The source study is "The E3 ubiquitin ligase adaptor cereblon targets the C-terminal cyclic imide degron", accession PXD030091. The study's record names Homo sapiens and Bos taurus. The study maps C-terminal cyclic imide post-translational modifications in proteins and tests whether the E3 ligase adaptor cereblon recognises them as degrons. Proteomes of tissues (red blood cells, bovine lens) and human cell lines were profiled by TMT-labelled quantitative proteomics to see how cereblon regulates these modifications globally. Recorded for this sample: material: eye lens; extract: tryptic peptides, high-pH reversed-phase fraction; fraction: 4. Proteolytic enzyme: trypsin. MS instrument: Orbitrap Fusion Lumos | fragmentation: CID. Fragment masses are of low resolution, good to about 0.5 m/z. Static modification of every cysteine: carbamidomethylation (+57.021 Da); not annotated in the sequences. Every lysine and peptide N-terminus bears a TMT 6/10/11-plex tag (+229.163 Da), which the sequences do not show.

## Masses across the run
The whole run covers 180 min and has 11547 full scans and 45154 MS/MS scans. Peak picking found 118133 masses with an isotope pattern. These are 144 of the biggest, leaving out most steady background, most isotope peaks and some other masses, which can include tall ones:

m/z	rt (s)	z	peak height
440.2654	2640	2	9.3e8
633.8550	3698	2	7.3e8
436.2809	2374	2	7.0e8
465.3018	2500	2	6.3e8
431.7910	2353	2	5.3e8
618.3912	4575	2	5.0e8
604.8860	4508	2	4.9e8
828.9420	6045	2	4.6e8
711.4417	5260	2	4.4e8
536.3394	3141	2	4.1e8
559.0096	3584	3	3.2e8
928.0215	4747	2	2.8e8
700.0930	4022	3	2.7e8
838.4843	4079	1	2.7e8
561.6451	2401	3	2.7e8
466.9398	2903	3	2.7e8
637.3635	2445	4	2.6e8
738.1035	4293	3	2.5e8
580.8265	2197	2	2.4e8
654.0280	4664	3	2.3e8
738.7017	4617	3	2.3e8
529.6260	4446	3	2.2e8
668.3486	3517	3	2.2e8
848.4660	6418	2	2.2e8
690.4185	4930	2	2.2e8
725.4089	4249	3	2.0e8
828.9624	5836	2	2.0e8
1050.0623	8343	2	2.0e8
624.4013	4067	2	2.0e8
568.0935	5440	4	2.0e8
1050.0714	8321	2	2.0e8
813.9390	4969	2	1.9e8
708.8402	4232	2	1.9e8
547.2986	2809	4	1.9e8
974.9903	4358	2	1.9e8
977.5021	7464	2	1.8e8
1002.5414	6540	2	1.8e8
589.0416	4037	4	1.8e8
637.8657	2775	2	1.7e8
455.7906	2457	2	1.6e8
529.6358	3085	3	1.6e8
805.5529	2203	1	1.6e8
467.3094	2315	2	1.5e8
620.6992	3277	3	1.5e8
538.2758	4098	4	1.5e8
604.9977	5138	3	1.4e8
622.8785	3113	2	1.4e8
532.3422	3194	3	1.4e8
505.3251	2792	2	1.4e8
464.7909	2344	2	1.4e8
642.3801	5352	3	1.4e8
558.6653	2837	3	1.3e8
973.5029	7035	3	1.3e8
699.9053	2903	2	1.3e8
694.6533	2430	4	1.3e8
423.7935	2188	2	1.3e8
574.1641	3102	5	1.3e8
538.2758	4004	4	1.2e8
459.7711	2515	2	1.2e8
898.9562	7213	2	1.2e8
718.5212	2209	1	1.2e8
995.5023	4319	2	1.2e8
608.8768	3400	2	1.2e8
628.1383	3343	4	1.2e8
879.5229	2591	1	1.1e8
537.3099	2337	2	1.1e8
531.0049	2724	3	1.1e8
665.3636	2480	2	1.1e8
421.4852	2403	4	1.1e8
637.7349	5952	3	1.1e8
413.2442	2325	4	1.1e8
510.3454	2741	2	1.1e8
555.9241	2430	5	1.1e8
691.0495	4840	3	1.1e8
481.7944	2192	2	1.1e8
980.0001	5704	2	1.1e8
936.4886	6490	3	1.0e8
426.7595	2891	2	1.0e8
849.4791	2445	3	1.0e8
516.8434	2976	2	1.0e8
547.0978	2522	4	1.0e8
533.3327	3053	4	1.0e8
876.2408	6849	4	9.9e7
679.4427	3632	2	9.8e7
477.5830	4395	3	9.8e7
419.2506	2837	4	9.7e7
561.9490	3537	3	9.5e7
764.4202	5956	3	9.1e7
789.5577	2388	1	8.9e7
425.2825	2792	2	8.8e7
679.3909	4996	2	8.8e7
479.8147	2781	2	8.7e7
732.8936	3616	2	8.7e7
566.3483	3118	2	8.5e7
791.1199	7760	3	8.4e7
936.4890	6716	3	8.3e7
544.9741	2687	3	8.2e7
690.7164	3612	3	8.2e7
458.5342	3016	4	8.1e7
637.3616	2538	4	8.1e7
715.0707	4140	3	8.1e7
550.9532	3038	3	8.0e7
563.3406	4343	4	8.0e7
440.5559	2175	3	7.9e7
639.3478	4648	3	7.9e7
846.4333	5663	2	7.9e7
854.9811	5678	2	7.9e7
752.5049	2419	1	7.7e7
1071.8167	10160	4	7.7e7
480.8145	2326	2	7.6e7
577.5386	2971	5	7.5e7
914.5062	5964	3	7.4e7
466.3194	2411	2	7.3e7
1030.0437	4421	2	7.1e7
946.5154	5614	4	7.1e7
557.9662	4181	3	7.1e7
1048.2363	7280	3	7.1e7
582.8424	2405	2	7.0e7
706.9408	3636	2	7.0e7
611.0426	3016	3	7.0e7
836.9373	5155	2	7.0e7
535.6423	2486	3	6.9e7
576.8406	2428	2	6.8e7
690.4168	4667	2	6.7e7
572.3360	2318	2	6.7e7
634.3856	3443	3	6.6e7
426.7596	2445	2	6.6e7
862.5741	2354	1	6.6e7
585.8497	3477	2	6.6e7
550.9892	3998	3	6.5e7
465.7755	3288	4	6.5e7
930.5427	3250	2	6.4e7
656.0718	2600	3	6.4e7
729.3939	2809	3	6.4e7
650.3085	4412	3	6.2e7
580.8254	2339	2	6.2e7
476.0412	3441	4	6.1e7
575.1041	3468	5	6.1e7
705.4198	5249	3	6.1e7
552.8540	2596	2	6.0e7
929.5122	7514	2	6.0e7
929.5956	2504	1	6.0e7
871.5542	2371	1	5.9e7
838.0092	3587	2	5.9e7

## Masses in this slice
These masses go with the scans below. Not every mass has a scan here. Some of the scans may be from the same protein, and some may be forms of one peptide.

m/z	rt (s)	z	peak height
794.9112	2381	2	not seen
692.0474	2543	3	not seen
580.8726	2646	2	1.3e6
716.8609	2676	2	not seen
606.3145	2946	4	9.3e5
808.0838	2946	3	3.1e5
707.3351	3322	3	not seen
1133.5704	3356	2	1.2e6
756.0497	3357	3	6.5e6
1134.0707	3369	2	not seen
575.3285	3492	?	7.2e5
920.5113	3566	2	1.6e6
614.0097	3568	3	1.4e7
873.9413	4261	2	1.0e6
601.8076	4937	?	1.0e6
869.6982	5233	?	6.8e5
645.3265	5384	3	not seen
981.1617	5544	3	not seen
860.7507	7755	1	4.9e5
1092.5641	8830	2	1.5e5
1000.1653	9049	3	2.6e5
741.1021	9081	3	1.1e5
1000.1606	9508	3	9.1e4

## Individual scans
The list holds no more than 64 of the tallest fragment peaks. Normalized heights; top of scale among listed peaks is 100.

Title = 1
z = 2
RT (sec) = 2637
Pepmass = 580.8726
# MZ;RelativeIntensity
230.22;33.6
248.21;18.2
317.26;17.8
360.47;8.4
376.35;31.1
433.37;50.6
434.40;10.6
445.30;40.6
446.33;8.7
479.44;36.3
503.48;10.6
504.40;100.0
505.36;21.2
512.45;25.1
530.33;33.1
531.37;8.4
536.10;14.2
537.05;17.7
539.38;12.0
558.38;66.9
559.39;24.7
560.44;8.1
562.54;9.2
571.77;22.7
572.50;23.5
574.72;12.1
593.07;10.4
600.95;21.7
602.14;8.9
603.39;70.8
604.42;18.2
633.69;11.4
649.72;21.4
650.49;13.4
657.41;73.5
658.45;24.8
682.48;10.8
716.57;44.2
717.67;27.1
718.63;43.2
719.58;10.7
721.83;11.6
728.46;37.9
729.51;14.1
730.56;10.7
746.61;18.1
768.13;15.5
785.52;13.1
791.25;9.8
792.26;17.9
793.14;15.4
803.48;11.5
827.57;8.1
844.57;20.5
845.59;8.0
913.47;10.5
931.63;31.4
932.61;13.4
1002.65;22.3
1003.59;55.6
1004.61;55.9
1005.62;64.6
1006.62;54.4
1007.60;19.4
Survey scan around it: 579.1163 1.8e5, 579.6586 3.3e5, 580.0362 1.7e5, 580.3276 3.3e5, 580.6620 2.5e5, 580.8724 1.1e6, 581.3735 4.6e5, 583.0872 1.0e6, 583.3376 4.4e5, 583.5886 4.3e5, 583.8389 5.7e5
Leading candidate: SQLVAGK (confident)
From: Cystatin-B (CSTB, P25417)
Ion assignments: b1 (317.26), y1 (376.35), y2 (433.37), y2 13C (434.40), b2 (445.30), b2 13C (446.33), y3 (504.40), y3 13C (505.36), a3 (530.33), b3 (558.38), b3 13C (559.39), precursor-H2O++ (571.77), y4 (603.39), y4 13C (604.42), b4 (657.41), b4 13C (658.45), y5 (716.57), b5 (728.46), b5 13C (729.51), b6 (785.52), y6-NH3 (827.57), y6 (844.57), y6 13C (845.59)

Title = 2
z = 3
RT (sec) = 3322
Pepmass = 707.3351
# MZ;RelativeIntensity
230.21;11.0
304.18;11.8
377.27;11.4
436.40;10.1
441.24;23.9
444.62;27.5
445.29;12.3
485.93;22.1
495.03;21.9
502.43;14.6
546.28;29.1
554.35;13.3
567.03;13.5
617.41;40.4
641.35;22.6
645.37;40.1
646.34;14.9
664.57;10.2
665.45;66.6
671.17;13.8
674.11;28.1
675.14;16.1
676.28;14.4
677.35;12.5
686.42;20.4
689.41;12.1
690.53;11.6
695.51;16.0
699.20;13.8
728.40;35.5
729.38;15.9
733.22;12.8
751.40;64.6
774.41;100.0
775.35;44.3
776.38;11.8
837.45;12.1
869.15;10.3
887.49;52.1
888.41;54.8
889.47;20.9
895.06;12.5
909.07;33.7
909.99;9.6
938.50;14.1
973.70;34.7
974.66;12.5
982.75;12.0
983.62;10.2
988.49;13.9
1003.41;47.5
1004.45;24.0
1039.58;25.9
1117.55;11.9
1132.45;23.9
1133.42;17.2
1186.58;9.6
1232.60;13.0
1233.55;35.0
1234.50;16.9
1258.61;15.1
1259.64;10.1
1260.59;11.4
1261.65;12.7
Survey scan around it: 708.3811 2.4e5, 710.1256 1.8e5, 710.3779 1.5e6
Leading candidate: GQMVEITEDCSSLHER (confident)
From: Beta/gamma crystallin 'Greek key' domain-containing protein (LOC538688, K7DXW4)
Ion assignments: y2 (304.18), y3 (441.24), y8++ (502.43), b3 (546.28), y4 (554.35), y9++ (567.03), y5 (641.35), b4 (645.37), b4 13C (646.34), y11++ (674.11), y6 (728.40), y6 13C (729.38), b5 (774.41), b5 13C (775.35), b6 (887.49), y7 (888.41), y7 13C (889.47), b14++ (909.07), b15++ (973.70), b7 (988.49), y8 (1003.41), y8 13C (1004.45), b8 (1117.55), y9 (1132.45), y9 13C (1133.42), b9 (1232.60), y10 (1233.55), y10 13C (1234.50)

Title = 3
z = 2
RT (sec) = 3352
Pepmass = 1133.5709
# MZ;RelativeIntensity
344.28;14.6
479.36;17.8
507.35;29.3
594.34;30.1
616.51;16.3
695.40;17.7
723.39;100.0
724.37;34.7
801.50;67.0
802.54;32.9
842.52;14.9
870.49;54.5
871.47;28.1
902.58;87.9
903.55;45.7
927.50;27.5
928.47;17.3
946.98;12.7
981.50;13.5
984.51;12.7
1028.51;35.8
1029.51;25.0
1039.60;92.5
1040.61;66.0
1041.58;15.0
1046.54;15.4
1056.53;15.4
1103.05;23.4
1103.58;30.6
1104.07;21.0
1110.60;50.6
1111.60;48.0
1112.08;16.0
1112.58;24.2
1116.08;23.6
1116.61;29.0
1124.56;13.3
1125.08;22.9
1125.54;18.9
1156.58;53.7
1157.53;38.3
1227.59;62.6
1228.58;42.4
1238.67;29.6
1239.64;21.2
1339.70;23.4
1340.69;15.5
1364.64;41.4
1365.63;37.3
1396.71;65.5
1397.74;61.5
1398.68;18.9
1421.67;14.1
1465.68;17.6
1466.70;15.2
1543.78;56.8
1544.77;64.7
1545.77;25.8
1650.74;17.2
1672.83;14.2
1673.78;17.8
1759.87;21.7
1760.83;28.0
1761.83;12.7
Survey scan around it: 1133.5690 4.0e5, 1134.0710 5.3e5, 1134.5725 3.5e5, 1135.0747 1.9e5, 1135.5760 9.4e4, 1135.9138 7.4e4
Leading candidate: NYSEFGTQAHTGQLQSIR (confident)
From: Beta-crystallin A2 (CRYBA2, P26444)
Ion assignments: b1 (344.28), a2 (479.36), b2 (507.35), b3 (594.34), y5 (616.51), a4 (695.40), b4 (723.39), b4 13C (724.37), y7 (801.50), y7 13C (802.54), a5 (842.52), b5 (870.49), b5 13C (871.47), y8 (902.58), y8 13C (903.55), b6 (927.50), b6 13C (928.47), b7 (1028.51), b7 13C (1029.51), y9 (1039.60), y9 13C (1040.61), b17++ (1046.54), y10 (1110.60), precursor-H2O++ (1124.56), precursor-NH3++ (1125.54), b8 (1156.58), b8 13C (1157.53), b9 (1227.59), b9 13C (1228.58), y11 (1238.67), y11 13C (1239.64), y12 (1339.70), y12 13C (1340.69), b10 (1364.64), b10 13C (1365.63), y13 (1396.71), y13 13C (1397.74), b11 (1465.68), b11 13C (1466.70), y14 (1543.78), y14 13C (1544.77), b13 (1650.74), y15 (1672.83), y15 13C (1673.78), y16 (1759.87), y16 13C (1760.83)

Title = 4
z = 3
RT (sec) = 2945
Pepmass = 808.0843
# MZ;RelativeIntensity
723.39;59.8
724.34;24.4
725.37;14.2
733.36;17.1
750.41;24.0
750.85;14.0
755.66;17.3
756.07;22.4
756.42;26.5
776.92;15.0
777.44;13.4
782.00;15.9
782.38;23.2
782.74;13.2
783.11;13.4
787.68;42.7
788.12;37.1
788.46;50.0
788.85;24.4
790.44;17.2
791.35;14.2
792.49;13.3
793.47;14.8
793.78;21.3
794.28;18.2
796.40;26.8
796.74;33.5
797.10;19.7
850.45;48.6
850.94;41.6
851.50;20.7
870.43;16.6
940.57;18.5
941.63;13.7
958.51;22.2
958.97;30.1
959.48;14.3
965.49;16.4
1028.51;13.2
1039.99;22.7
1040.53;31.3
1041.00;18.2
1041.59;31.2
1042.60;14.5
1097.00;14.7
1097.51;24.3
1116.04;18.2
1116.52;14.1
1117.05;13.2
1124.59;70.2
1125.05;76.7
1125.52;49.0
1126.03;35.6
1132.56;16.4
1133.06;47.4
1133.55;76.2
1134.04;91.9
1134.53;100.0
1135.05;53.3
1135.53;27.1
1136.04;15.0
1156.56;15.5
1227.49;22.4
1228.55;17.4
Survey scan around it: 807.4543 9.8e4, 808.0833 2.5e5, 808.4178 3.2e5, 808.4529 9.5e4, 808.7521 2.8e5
Relative to scan 3, the neutral mass is about 156.10 Da heavier. Shared peaks include that scan's b4, b5, b7, b8 and b9. Shifted by that mass, divided by the ion's charge: that scan's b17++ to 1125.05 (b18++ here).
Leading candidate: NYSEFGTQAHTGQLQSIRR (confident)
From: Beta-crystallin A2 (CRYBA2, P26444)
Ion assignments: b4 (723.39), b4 13C (724.34), b11++ (733.36), y14++ (776.92), y15++ (850.45), b5 (870.43), y17++ (958.97), b7 (1028.51), y18++ (1039.99), b18++ (1125.05), b8 (1156.56), b9 (1227.49), b9 13C (1228.55)

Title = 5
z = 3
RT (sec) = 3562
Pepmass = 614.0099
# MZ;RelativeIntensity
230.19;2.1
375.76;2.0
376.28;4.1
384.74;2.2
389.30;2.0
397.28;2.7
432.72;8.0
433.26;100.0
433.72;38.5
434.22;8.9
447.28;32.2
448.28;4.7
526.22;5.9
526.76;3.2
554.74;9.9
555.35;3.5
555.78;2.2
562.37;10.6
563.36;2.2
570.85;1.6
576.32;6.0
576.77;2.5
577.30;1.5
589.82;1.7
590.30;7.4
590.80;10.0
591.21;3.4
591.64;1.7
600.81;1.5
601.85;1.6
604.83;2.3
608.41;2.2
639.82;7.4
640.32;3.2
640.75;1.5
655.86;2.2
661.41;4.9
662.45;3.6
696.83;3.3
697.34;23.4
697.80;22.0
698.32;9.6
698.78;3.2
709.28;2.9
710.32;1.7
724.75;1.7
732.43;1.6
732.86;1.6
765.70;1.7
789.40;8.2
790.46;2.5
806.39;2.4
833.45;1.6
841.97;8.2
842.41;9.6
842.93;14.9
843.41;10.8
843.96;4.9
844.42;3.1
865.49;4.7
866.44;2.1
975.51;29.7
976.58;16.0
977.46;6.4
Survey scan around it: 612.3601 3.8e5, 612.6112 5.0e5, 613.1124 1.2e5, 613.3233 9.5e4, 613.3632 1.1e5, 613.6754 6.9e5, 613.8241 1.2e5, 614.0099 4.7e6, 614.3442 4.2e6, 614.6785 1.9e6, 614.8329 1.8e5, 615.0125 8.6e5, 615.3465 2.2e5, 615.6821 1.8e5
Leading candidate: FWTLCGNALTAK (fairly confident)
From: Echinoderm microtubule-associated protein-like 6 (EML6, Q6ZMW3, Homo sapiens)
Ion assignments: y1 (376.28), y2 (447.28), y2 13C (448.28), b7++ (554.74), b8++ (590.30), y4 (661.41), b10++ (697.34)

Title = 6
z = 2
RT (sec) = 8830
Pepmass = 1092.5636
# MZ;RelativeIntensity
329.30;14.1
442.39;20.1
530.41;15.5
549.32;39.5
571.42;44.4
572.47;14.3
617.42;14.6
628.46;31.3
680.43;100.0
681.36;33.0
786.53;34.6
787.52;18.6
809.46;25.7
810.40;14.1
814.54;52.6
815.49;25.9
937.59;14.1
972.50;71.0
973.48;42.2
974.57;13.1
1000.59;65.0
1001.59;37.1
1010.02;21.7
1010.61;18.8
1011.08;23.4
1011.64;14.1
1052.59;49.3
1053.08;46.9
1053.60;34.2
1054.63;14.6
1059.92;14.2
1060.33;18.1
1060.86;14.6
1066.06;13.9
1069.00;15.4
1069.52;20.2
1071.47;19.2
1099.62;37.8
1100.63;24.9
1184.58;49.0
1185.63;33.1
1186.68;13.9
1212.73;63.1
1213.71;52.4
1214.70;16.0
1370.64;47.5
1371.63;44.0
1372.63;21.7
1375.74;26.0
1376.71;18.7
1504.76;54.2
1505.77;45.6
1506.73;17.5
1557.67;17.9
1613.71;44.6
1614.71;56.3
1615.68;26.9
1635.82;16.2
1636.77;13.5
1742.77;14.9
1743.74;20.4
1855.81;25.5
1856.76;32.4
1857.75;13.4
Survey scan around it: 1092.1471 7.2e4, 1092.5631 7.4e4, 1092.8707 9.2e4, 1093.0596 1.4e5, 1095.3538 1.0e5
Leading candidate: VLEGWWVLYEMPNYR (confident)
From: Beta/gamma crystallin 'Greek key' domain-containing protein (LOC538688, K7DXW4)
Ion assignments: b1 (329.30), b2 (442.39), y4 (549.32), b3 (571.42), b3 13C (572.47), b4 (628.46), y5 (680.43), y5 13C (681.36), a5 (786.53), y6 (809.46), y6 13C (810.40), b5 (814.54), b5 13C (815.49), y7 (972.50), y7 13C (973.48), b6 (1000.59), b6 13C (1001.59), b7 (1099.62), b7 13C (1100.63), y9 (1184.58), y9 13C (1185.63), b8 (1212.73), b8 13C (1213.71), y10 (1370.64), y10 13C (1371.63), b9 (1375.74), b9 13C (1376.71), b10 (1504.76), b10 13C (1505.77), y12 (1613.71), b11 (1635.82), b11 13C (1636.77), y13 (1742.77), y14 (1855.81), y14 13C (1856.76)

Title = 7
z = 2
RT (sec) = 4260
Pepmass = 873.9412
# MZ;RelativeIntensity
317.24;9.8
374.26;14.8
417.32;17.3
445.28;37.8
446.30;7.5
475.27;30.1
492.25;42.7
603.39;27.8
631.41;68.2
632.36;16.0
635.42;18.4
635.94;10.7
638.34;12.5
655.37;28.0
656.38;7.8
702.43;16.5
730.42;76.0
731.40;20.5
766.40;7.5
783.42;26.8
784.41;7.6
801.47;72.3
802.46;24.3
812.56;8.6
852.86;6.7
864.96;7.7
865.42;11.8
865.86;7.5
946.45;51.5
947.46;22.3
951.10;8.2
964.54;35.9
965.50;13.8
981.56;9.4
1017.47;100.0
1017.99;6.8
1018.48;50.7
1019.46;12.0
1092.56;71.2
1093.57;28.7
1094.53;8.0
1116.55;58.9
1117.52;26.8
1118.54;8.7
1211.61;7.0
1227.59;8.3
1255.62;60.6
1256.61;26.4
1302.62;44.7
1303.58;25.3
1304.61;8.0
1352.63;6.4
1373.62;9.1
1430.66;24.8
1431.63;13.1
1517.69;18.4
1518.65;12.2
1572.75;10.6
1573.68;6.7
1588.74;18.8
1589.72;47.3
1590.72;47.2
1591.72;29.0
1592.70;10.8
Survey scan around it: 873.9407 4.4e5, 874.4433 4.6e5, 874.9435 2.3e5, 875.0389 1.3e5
Leading candidate: SGAWVAYQYPGYR (confident)
From: Beta-crystallin A2 (CRYBA2, P26444)
Ion assignments: b1 (317.24), b2 (374.26), a3 (417.32), b3 (445.28), b3 13C (446.30), y4-NH3 (475.27), y4 (492.25), a4 (603.39), b4 (631.41), b4 13C (632.36), y5-NH3 (638.34), y5 (655.37), y5 13C (656.38), a5 (702.43), b5 (730.42), b5 13C (731.40), y6-NH3 (766.40), y6 (783.42), b6 (801.47), b6 13C (802.46), precursor-H2O++ (864.96), y7 (946.45), y7 13C (947.46), b7 (964.54), b7 13C (965.50), y8 (1017.47), b8 (1092.56), b8 13C (1093.57), y9 (1116.55), y9 13C (1117.52), b9 (1255.62), b9 13C (1256.61), y10 (1302.62), y10 13C (1303.58), b10 (1352.63), y11 (1373.62), y12 (1430.66), y12 13C (1431.63), b12 (1572.75), b12 13C (1573.68)

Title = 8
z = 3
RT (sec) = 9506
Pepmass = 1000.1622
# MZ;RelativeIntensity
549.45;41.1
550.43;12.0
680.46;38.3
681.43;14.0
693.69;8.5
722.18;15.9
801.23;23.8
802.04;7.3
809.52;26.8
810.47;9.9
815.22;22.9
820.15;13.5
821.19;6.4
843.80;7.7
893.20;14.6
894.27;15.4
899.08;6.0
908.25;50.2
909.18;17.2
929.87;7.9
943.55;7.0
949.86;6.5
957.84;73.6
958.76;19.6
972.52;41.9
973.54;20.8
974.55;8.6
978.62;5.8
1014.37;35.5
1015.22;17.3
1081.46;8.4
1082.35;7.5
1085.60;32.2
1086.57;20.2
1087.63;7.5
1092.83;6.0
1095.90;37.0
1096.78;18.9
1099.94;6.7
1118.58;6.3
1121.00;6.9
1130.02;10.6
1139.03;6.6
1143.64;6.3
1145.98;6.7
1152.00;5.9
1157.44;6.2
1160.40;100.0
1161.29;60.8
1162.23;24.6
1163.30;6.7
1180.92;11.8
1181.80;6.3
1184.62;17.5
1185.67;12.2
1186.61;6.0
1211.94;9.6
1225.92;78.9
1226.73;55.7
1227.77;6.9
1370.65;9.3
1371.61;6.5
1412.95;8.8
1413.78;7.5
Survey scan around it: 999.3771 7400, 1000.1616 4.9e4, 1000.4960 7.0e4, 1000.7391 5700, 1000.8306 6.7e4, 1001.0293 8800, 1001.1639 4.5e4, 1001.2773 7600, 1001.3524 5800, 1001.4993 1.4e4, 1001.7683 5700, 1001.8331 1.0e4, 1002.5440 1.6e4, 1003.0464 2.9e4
Compared with scan 6, this peptide measures about 814.35 Da heavier. Recurring here: scan 6's y4, y5, y6, y7, y9 and y10.
Leading candidate: SEIHSFNVLEGWWVLYEMPNYR (confident)
From: Beta/gamma crystallin 'Greek key' domain-containing protein (LOC538688, K7DXW4)
Ion assignments: y4 (549.45), y4 13C (550.43), y5 (680.46), y5 13C (681.43), b10++ (693.69), b11++ (722.18), y6 (809.52), y6 13C (810.47), b12++ (815.22), b13-H2O++ (899.08), b13++ (908.25), b14++ (957.84), y7 (972.52), y7 13C (973.54), b15++ (1014.37), y8 (1085.60), y8 13C (1086.57), b16++ (1095.90), b17++ (1160.40), y9 (1184.62), y9 13C (1185.67), b18++ (1225.92), y10 (1370.65), y10 13C (1371.61), b21++ (1412.95)

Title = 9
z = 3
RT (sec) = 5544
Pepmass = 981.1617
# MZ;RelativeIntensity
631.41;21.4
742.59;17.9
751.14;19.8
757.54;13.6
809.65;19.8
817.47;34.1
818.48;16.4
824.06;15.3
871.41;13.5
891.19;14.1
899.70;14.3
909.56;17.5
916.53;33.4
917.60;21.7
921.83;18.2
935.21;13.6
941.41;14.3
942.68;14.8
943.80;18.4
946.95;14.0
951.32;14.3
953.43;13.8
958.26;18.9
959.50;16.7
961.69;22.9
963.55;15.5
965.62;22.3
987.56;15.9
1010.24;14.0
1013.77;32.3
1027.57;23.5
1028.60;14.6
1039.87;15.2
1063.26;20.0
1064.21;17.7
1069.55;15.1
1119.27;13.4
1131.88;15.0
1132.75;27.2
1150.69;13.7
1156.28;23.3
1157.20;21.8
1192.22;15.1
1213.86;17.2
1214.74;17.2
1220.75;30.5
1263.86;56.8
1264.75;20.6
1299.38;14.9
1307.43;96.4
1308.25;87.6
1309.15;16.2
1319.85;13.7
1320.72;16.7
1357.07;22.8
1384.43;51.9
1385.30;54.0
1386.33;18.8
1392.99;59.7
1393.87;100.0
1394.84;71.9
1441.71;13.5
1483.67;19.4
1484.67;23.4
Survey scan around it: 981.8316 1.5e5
Leading candidate: VSSGAWVAYQYPGYRGYQYVLER (confident)
From: Beta-crystallin A2 (CRYBA2, P26444)
Ion assignments: b5 (631.41), y12++ (751.14), b6 (817.47), b6 13C (818.48), b7 (916.53), b7 13C (917.60), b15++ (958.26), b8 (987.56), y16++ (1013.77), y8 (1027.57), y8 13C (1028.60), y17++ (1063.26), b9 (1150.69), y18++ (1156.28), b19++ (1213.86), y21++ (1263.86), y22++ (1307.43), b21++ (1319.85), b22++ (1384.43), b11 (1441.71)

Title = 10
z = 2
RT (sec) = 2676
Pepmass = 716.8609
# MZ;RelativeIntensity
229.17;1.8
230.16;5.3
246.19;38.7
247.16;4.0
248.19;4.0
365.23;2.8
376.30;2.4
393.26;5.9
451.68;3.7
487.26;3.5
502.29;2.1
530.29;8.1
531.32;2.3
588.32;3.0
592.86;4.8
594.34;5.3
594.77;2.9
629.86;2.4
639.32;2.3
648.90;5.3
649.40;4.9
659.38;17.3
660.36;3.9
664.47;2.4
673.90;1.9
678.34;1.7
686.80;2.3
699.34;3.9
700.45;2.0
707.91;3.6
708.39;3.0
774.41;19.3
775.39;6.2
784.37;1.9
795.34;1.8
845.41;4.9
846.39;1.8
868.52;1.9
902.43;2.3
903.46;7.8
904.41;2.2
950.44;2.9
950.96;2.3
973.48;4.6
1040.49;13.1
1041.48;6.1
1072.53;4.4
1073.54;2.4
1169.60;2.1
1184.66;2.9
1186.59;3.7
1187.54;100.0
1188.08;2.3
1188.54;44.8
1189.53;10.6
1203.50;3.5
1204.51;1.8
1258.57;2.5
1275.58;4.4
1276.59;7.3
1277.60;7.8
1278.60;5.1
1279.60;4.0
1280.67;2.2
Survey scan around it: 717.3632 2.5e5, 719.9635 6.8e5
Leading candidate: YHEWGAVDAR (confident)
From: Beta/gamma crystallin 'Greek key' domain-containing protein (LOC538688, K7DXW4)
Ion assignments: y2-NH3 (229.17), y2 (246.19), a1 (365.23), b1 (393.26), a2 (502.29), b2 (530.29), y6 (588.32), b3 (659.38), b3 13C (660.36), precursor-H2O++ (707.91), y7 (774.41), y7 13C (775.39), b4 (845.41), b4 13C (846.39), b5 (902.43), y8 (903.46), y8 13C (904.41), b6 (973.48), y9 (1040.49), y9 13C (1041.48), b7 (1072.53), b7 13C (1073.54), b8-H2O (1169.60), b8 (1187.54), b9 (1258.57)

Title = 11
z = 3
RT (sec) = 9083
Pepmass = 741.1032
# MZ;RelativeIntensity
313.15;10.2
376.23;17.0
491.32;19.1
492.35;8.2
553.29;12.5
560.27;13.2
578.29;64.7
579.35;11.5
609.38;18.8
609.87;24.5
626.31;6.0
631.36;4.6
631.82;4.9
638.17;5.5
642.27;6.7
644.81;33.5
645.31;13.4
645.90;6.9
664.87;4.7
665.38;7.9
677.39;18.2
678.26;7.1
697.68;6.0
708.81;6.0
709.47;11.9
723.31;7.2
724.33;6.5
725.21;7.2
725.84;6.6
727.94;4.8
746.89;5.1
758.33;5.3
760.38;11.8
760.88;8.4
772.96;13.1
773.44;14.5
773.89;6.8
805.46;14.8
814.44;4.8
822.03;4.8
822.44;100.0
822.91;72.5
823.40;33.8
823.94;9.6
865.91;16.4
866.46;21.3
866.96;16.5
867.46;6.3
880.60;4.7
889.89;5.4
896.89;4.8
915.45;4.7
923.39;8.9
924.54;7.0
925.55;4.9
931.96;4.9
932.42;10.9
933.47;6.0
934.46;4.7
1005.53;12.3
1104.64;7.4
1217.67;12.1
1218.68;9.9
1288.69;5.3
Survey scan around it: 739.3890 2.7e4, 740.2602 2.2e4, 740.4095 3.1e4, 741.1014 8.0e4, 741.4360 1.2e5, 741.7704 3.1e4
Leading candidate: IFLTTAEVIAQQVSDK (fairly confident)
From: NADP-dependent malic enzyme (ME1, P48163, Homo sapiens)
Ion assignments: y1 (376.23), y2 (491.32), y2 13C (492.35), b8++ (553.29), y3-H2O (560.27), y3 (578.29), y3 13C (579.35), b9++ (609.87), b10++ (644.81), y4 (677.39), y4 13C (678.26), b12++ (773.44), y5 or b5 (805.46), b13++ (822.44), b14++ (865.91), y14++ (866.96), y6-H2O (915.45), b15++ (923.39), b7 (1005.53), b8 (1104.64), b9 (1217.67), b9 13C (1218.68), b10 (1288.69)

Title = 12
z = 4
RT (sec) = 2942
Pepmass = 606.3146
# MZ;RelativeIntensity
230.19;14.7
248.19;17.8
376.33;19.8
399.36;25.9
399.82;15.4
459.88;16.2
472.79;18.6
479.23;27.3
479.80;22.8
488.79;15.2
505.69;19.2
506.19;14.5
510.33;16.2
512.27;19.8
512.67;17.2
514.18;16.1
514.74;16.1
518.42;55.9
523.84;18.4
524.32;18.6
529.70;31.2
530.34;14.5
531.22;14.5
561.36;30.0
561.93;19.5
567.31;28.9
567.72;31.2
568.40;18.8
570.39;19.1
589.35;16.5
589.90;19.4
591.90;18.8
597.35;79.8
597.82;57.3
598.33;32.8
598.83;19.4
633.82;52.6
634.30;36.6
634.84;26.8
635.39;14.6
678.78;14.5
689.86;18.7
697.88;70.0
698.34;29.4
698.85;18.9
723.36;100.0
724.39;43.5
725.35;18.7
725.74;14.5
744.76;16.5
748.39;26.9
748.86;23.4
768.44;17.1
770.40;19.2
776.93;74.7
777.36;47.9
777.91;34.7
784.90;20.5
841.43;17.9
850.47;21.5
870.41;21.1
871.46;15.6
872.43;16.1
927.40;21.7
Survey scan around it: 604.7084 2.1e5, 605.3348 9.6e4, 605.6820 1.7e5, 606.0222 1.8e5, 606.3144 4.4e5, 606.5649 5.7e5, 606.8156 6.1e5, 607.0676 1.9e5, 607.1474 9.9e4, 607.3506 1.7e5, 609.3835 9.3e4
The same neutral mass as scan 4, at another charge and at about the same time. The peaks in common include that scan's b4, b5, y14++ and y15++.
Leading candidate: NYSEFGTQAHTGQLQSIRR (confident)
From: Beta-crystallin A2 (CRYBA2, P26444)
Ion assignments: a2 or y8++ (479.23), y14+++ (518.42), y9++ (529.70), y15+++ (567.72), y11++ (633.82), y12++ (697.88), b4 (723.36), b4 13C (724.39), y13++ (748.39), y14++ (776.93), y15++ (850.47), b5 (870.41), b6 (927.40)

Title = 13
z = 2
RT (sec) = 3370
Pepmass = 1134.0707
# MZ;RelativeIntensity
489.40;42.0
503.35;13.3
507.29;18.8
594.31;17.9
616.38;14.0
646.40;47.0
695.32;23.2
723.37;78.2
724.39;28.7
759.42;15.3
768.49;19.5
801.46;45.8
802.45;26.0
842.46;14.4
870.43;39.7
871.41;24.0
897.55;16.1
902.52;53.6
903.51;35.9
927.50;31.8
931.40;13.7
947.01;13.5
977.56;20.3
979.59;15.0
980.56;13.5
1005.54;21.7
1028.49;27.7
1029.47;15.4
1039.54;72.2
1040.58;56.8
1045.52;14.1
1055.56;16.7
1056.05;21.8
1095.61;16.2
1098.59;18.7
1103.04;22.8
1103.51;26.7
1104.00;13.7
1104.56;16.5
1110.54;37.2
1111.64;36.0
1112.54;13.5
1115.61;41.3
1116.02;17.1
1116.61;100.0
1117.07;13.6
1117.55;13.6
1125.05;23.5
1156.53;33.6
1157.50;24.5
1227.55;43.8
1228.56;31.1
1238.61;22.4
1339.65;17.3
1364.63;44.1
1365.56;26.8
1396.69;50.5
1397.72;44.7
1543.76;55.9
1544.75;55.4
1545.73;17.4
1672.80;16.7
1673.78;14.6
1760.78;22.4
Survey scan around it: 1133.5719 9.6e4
Leading candidate: NYSEFGTQAHTGQLQSIR with an M+1 precursor (fairly confident)
From: Beta-crystallin A2 (CRYBA2, P26444)
Ion assignments: y4 (503.35), b2 (507.29), b3 (594.31), y5 (616.38), a4 (695.32), b4 (723.37), b4 13C (724.39), y7 (801.46), y7 13C (802.45), a5 (842.46), b5 (870.43), b5 13C (871.41), y8 (902.52), y8 13C (903.51), b6 (927.50), b7 (1028.49), b7 13C (1029.47), y9 (1039.54), y9 13C (1040.58), y10 (1110.54), b8 (1156.53), b8 13C (1157.50), b9 (1227.55), b9 13C (1228.56), y11 (1238.61), y12 (1339.65), b10 (1364.63), b10 13C (1365.56), y13 (1396.69), y13 13C (1397.72), y14 (1543.76), y14 13C (1544.75), y15 (1672.80), y15 13C (1673.78)

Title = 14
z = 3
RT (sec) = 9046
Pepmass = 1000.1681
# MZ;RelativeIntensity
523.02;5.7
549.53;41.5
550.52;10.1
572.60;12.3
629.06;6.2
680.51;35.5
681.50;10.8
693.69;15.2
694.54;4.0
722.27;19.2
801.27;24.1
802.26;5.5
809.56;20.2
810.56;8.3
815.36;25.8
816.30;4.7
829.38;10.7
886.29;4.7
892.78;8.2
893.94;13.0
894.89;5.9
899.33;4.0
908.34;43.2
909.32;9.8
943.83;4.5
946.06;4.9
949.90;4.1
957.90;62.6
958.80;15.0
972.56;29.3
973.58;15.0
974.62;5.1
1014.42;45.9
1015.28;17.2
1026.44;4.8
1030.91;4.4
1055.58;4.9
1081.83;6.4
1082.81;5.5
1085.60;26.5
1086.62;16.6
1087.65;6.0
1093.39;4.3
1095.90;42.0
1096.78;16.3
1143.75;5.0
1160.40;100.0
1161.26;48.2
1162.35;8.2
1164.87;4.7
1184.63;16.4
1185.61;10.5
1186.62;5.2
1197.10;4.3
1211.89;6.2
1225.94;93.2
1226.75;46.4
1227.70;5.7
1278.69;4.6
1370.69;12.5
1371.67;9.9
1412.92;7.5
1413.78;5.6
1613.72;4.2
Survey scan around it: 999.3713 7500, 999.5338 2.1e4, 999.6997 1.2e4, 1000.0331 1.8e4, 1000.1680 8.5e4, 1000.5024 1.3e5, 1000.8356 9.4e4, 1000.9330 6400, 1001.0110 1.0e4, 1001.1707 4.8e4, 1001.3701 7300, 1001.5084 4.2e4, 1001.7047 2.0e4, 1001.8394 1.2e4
Same precursor as scan 8, but 8 min earlier. The peaks in common include scan 8's b21++, y4, y5, y6, y7, y8, y9 and y10.
Leading candidate: SEIHSFNVLEGWWVLYEMPNYR (confident)
From: Beta/gamma crystallin 'Greek key' domain-containing protein (LOC538688, K7DXW4)
Ion assignments: b7++ (523.02), y4 (549.53), y4 13C (550.52), b8++ (572.60), b9++ (629.06), y5 (680.51), y5 13C (681.50), b10++ (693.69), b11++ (722.27), y6 (809.56), y6 13C (810.56), b12++ (815.36), b13++ (908.34), b14++ (957.90), y7 (972.56), y7 13C (973.58), b15++ (1014.42), y8 (1085.60), y8 13C (1086.62), b16++ (1095.90), b8 (1143.75), b17++ (1160.40), y9 (1184.63), y9 13C (1185.61), b18++ (1225.94), y10 (1370.69), y10 13C (1371.67), b21++ (1412.92), y12 (1613.72)

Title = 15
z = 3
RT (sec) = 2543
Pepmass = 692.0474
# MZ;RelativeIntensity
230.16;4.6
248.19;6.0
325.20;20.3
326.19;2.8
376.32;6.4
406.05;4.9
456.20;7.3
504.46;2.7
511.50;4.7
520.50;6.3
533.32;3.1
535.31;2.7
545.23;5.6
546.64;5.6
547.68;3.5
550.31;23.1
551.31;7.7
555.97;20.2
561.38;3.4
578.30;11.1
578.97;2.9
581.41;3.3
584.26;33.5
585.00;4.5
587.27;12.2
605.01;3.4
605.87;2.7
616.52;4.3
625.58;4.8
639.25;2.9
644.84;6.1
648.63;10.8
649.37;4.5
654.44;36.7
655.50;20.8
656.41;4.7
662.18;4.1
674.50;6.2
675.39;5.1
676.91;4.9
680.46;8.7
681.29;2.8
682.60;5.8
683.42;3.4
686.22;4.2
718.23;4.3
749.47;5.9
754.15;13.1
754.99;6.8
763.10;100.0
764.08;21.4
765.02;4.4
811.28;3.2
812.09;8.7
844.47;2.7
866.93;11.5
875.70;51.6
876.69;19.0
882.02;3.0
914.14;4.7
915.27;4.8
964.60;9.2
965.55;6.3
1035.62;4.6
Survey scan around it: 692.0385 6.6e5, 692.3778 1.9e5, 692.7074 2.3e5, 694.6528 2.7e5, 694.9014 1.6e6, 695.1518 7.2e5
Leading candidate: KCYEAGMTLGEK (tentative)
From: Androgen receptor (AR, A0AAA9TQT7), if the peptide is right
Ion assignments: y1 (376.32), b5++ (555.97), b6++ (584.26), b1 (587.27), y7 (964.60), y7 13C (965.55), y8 (1035.62)

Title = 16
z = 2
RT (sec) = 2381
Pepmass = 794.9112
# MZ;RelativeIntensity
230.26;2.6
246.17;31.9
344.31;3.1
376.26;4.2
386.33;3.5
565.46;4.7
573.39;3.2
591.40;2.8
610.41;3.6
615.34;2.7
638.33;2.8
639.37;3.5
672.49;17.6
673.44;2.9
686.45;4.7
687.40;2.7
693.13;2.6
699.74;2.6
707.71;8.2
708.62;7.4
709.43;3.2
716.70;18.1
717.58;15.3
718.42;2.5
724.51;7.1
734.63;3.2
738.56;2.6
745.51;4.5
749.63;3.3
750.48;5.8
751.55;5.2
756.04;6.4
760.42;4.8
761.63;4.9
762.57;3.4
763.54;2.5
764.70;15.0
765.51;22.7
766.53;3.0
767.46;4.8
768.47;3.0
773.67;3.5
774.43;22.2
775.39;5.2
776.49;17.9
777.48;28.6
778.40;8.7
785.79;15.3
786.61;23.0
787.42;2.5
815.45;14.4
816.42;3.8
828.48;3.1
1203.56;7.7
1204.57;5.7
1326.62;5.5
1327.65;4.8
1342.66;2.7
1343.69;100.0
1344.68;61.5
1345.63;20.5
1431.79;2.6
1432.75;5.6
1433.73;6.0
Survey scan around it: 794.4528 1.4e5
Compared with scan 10, this peptide measures about 156.10 Da heavier. The peaks in common include that scan's y2 and y7. Shifted by that mass: that scan's b2 to 686.45 (b3 here), b3 to 815.45 (b4 here), b8 to 1343.69 (b9 here).
Leading candidate: RYHEWGAVDAR (confident)
From: Beta/gamma crystallin 'Greek key' domain-containing protein (LOC538688, K7DXW4)
Ion assignments: y2 (246.17), b1 (386.33), b9++ (672.49), b3 (686.45), b3 13C (687.40), y7 (774.43), y7 13C (775.39), precursor-H2O++ (785.79), b4 (815.45), b4 13C (816.42), y10 (1203.56), y10 13C (1204.57), b9-NH3 (1326.62), b9-NH3 13C (1327.65), b9 (1343.69), b9 13C (1344.68)

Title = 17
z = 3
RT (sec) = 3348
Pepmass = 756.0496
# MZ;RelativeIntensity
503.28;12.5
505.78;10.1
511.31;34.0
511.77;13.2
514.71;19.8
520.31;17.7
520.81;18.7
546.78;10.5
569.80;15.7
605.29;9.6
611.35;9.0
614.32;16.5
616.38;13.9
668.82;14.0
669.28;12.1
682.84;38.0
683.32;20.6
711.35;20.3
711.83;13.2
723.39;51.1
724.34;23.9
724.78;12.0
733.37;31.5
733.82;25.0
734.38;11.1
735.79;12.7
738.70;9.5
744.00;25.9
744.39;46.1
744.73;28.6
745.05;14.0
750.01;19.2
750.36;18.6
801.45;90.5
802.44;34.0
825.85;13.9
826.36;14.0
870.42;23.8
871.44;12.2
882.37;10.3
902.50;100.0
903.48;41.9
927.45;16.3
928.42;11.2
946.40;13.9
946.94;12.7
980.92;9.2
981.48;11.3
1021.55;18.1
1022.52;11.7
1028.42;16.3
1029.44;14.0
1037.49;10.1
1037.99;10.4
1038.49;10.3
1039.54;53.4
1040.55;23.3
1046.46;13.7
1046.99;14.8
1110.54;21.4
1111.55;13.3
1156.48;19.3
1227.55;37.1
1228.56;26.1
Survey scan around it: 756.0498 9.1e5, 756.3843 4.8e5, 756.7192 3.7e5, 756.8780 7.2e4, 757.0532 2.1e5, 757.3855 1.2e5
The same neutral mass as scan 3, in a different charge state and at about the same time. Recurring here: that scan's b8, b9, b17++, y5, y7, y8, y9 and y10.
Leading candidate: NYSEFGTQAHTGQLQSIR (confident)
From: Beta-crystallin A2 (CRYBA2, P26444)
Ion assignments: y4 (503.28), y9++ (520.31), b9++ (614.32), y5 (616.38), b10++ (682.84), b4 (723.39), b4 13C (724.34), b11++ (733.37), y6 (744.39), precursor-H2O+++ (750.36), y7 (801.45), y7 13C (802.44), b13++ (826.36), b5 (870.42), b5 13C (871.44), b14++ (882.37), y8 (902.50), y8 13C (903.48), b6 (927.45), b6 13C (928.42), b15++ (946.40), b7 (1028.42), y9 (1039.54), y9 13C (1040.55), b17++ (1046.99), y10 (1110.54), y10 13C (1111.55), b8 (1156.48), b9 (1227.55), b9 13C (1228.56)

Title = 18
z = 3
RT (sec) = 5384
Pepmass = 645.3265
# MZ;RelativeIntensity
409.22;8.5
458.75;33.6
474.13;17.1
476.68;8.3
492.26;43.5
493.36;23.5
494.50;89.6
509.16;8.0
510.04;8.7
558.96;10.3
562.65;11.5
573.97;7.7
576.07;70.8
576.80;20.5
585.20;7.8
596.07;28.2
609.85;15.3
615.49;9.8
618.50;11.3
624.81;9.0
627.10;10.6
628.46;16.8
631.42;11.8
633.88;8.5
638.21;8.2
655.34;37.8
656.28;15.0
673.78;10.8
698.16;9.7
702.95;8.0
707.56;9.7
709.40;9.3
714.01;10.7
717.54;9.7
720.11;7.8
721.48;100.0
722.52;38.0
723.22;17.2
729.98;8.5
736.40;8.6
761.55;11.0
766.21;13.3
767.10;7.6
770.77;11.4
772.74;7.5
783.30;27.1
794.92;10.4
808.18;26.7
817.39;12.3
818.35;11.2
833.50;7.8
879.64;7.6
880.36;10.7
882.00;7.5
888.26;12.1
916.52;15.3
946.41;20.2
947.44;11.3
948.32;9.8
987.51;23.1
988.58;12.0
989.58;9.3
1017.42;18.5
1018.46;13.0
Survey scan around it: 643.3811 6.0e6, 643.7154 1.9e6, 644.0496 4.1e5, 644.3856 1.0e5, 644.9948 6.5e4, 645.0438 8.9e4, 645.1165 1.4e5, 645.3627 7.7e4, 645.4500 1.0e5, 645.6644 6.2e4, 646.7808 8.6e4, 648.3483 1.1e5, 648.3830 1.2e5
Leading candidate: VSSGAWVAYQYPGYR with an M+1 precursor (leaning) or VSSGAWVAYQ[Deamidated]YPGYR (doubtful)
A deamidated peptide is hard to tell from a heavier isotope of the unmodified one.
From: Beta-crystallin A2 (CRYBA2, P26444)
Ion assignments for the first candidate: b7++ (458.75), y4 (492.26), b8++ (494.50), y8++ (509.16), y9++ (558.96), b9++ (576.07), b5 (631.42), y5 (655.34), y5 13C (656.28), b11++ (721.48), y6 (783.30), b6 (817.39), b7 (916.52), y7 (946.41), y7 13C (947.44), b8 (987.51), b8 13C (988.58), y8 (1017.42), y8 13C (1018.46)

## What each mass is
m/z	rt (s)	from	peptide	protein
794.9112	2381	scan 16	RYHEWGAVDAR	Beta/gamma crystallin 'Greek key' domain-containing protein (K7DXW4)
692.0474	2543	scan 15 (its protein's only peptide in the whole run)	KCYEAGMTLGEK (uncertain)	Androgen receptor (A0AAA9TQT7), if the peptide is right (rests on one peptide)
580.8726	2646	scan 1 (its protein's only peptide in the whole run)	SQLVAGK	CSTB (rests on one peptide)
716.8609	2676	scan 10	YHEWGAVDAR	Beta/gamma crystallin 'Greek key' domain-containing protein (K7DXW4)
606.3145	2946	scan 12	NYSEFGTQAHTGQLQSIRR	CRYBA2
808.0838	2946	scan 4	NYSEFGTQAHTGQLQSIRR	CRYBA2
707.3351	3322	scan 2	GQMVEITEDCSSLHER	Beta/gamma crystallin 'Greek key' domain-containing protein (K7DXW4)
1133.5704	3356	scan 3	NYSEFGTQAHTGQLQSIR	CRYBA2
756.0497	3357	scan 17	NYSEFGTQAHTGQLQSIR	CRYBA2
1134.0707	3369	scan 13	NYSEFGTQAHTGQLQSIR with an M+1 precursor	CRYBA2
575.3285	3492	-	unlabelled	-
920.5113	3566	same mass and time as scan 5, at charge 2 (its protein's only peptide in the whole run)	FWTLCGNALTAK	EML6 (rests on one peptide)
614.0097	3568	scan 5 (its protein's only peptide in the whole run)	FWTLCGNALTAK	EML6 (rests on one peptide)
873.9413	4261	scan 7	SGAWVAYQYPGYR	CRYBA2
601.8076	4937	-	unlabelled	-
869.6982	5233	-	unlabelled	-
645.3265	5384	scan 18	VSSGAWVAYQYPGYR with an M+1 precursor (uncertain)	CRYBA2
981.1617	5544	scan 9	VSSGAWVAYQYPGYRGYQYVLER	CRYBA2
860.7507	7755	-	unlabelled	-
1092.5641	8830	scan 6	VLEGWWVLYEMPNYR	Beta/gamma crystallin 'Greek key' domain-containing protein (K7DXW4)
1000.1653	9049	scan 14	SEIHSFNVLEGWWVLYEMPNYR	Beta/gamma crystallin 'Greek key' domain-containing protein (K7DXW4)
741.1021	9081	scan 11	IFLTTAEVIAQQVSDK	ME1
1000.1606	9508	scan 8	SEIHSFNVLEGWWVLYEMPNYR	Beta/gamma crystallin 'Greek key' domain-containing protein (K7DXW4)

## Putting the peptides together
- Scans 2, 6, 8, 10, 14 and 16: 5 peptides of Beta/gamma crystallin 'Greek key' domain-containing protein (LOC538688, K7DXW4). These scans cover residues 100-115, 119-140 and 153-163 of its 174 residues.
- Scans 3, 4, 7, 9, 12, 13, 17 and 18: 5 peptides of Beta-crystallin A2 (CRYBA2, P26444). These scans cover residues 145-167 and 176-194 of its 197 residues.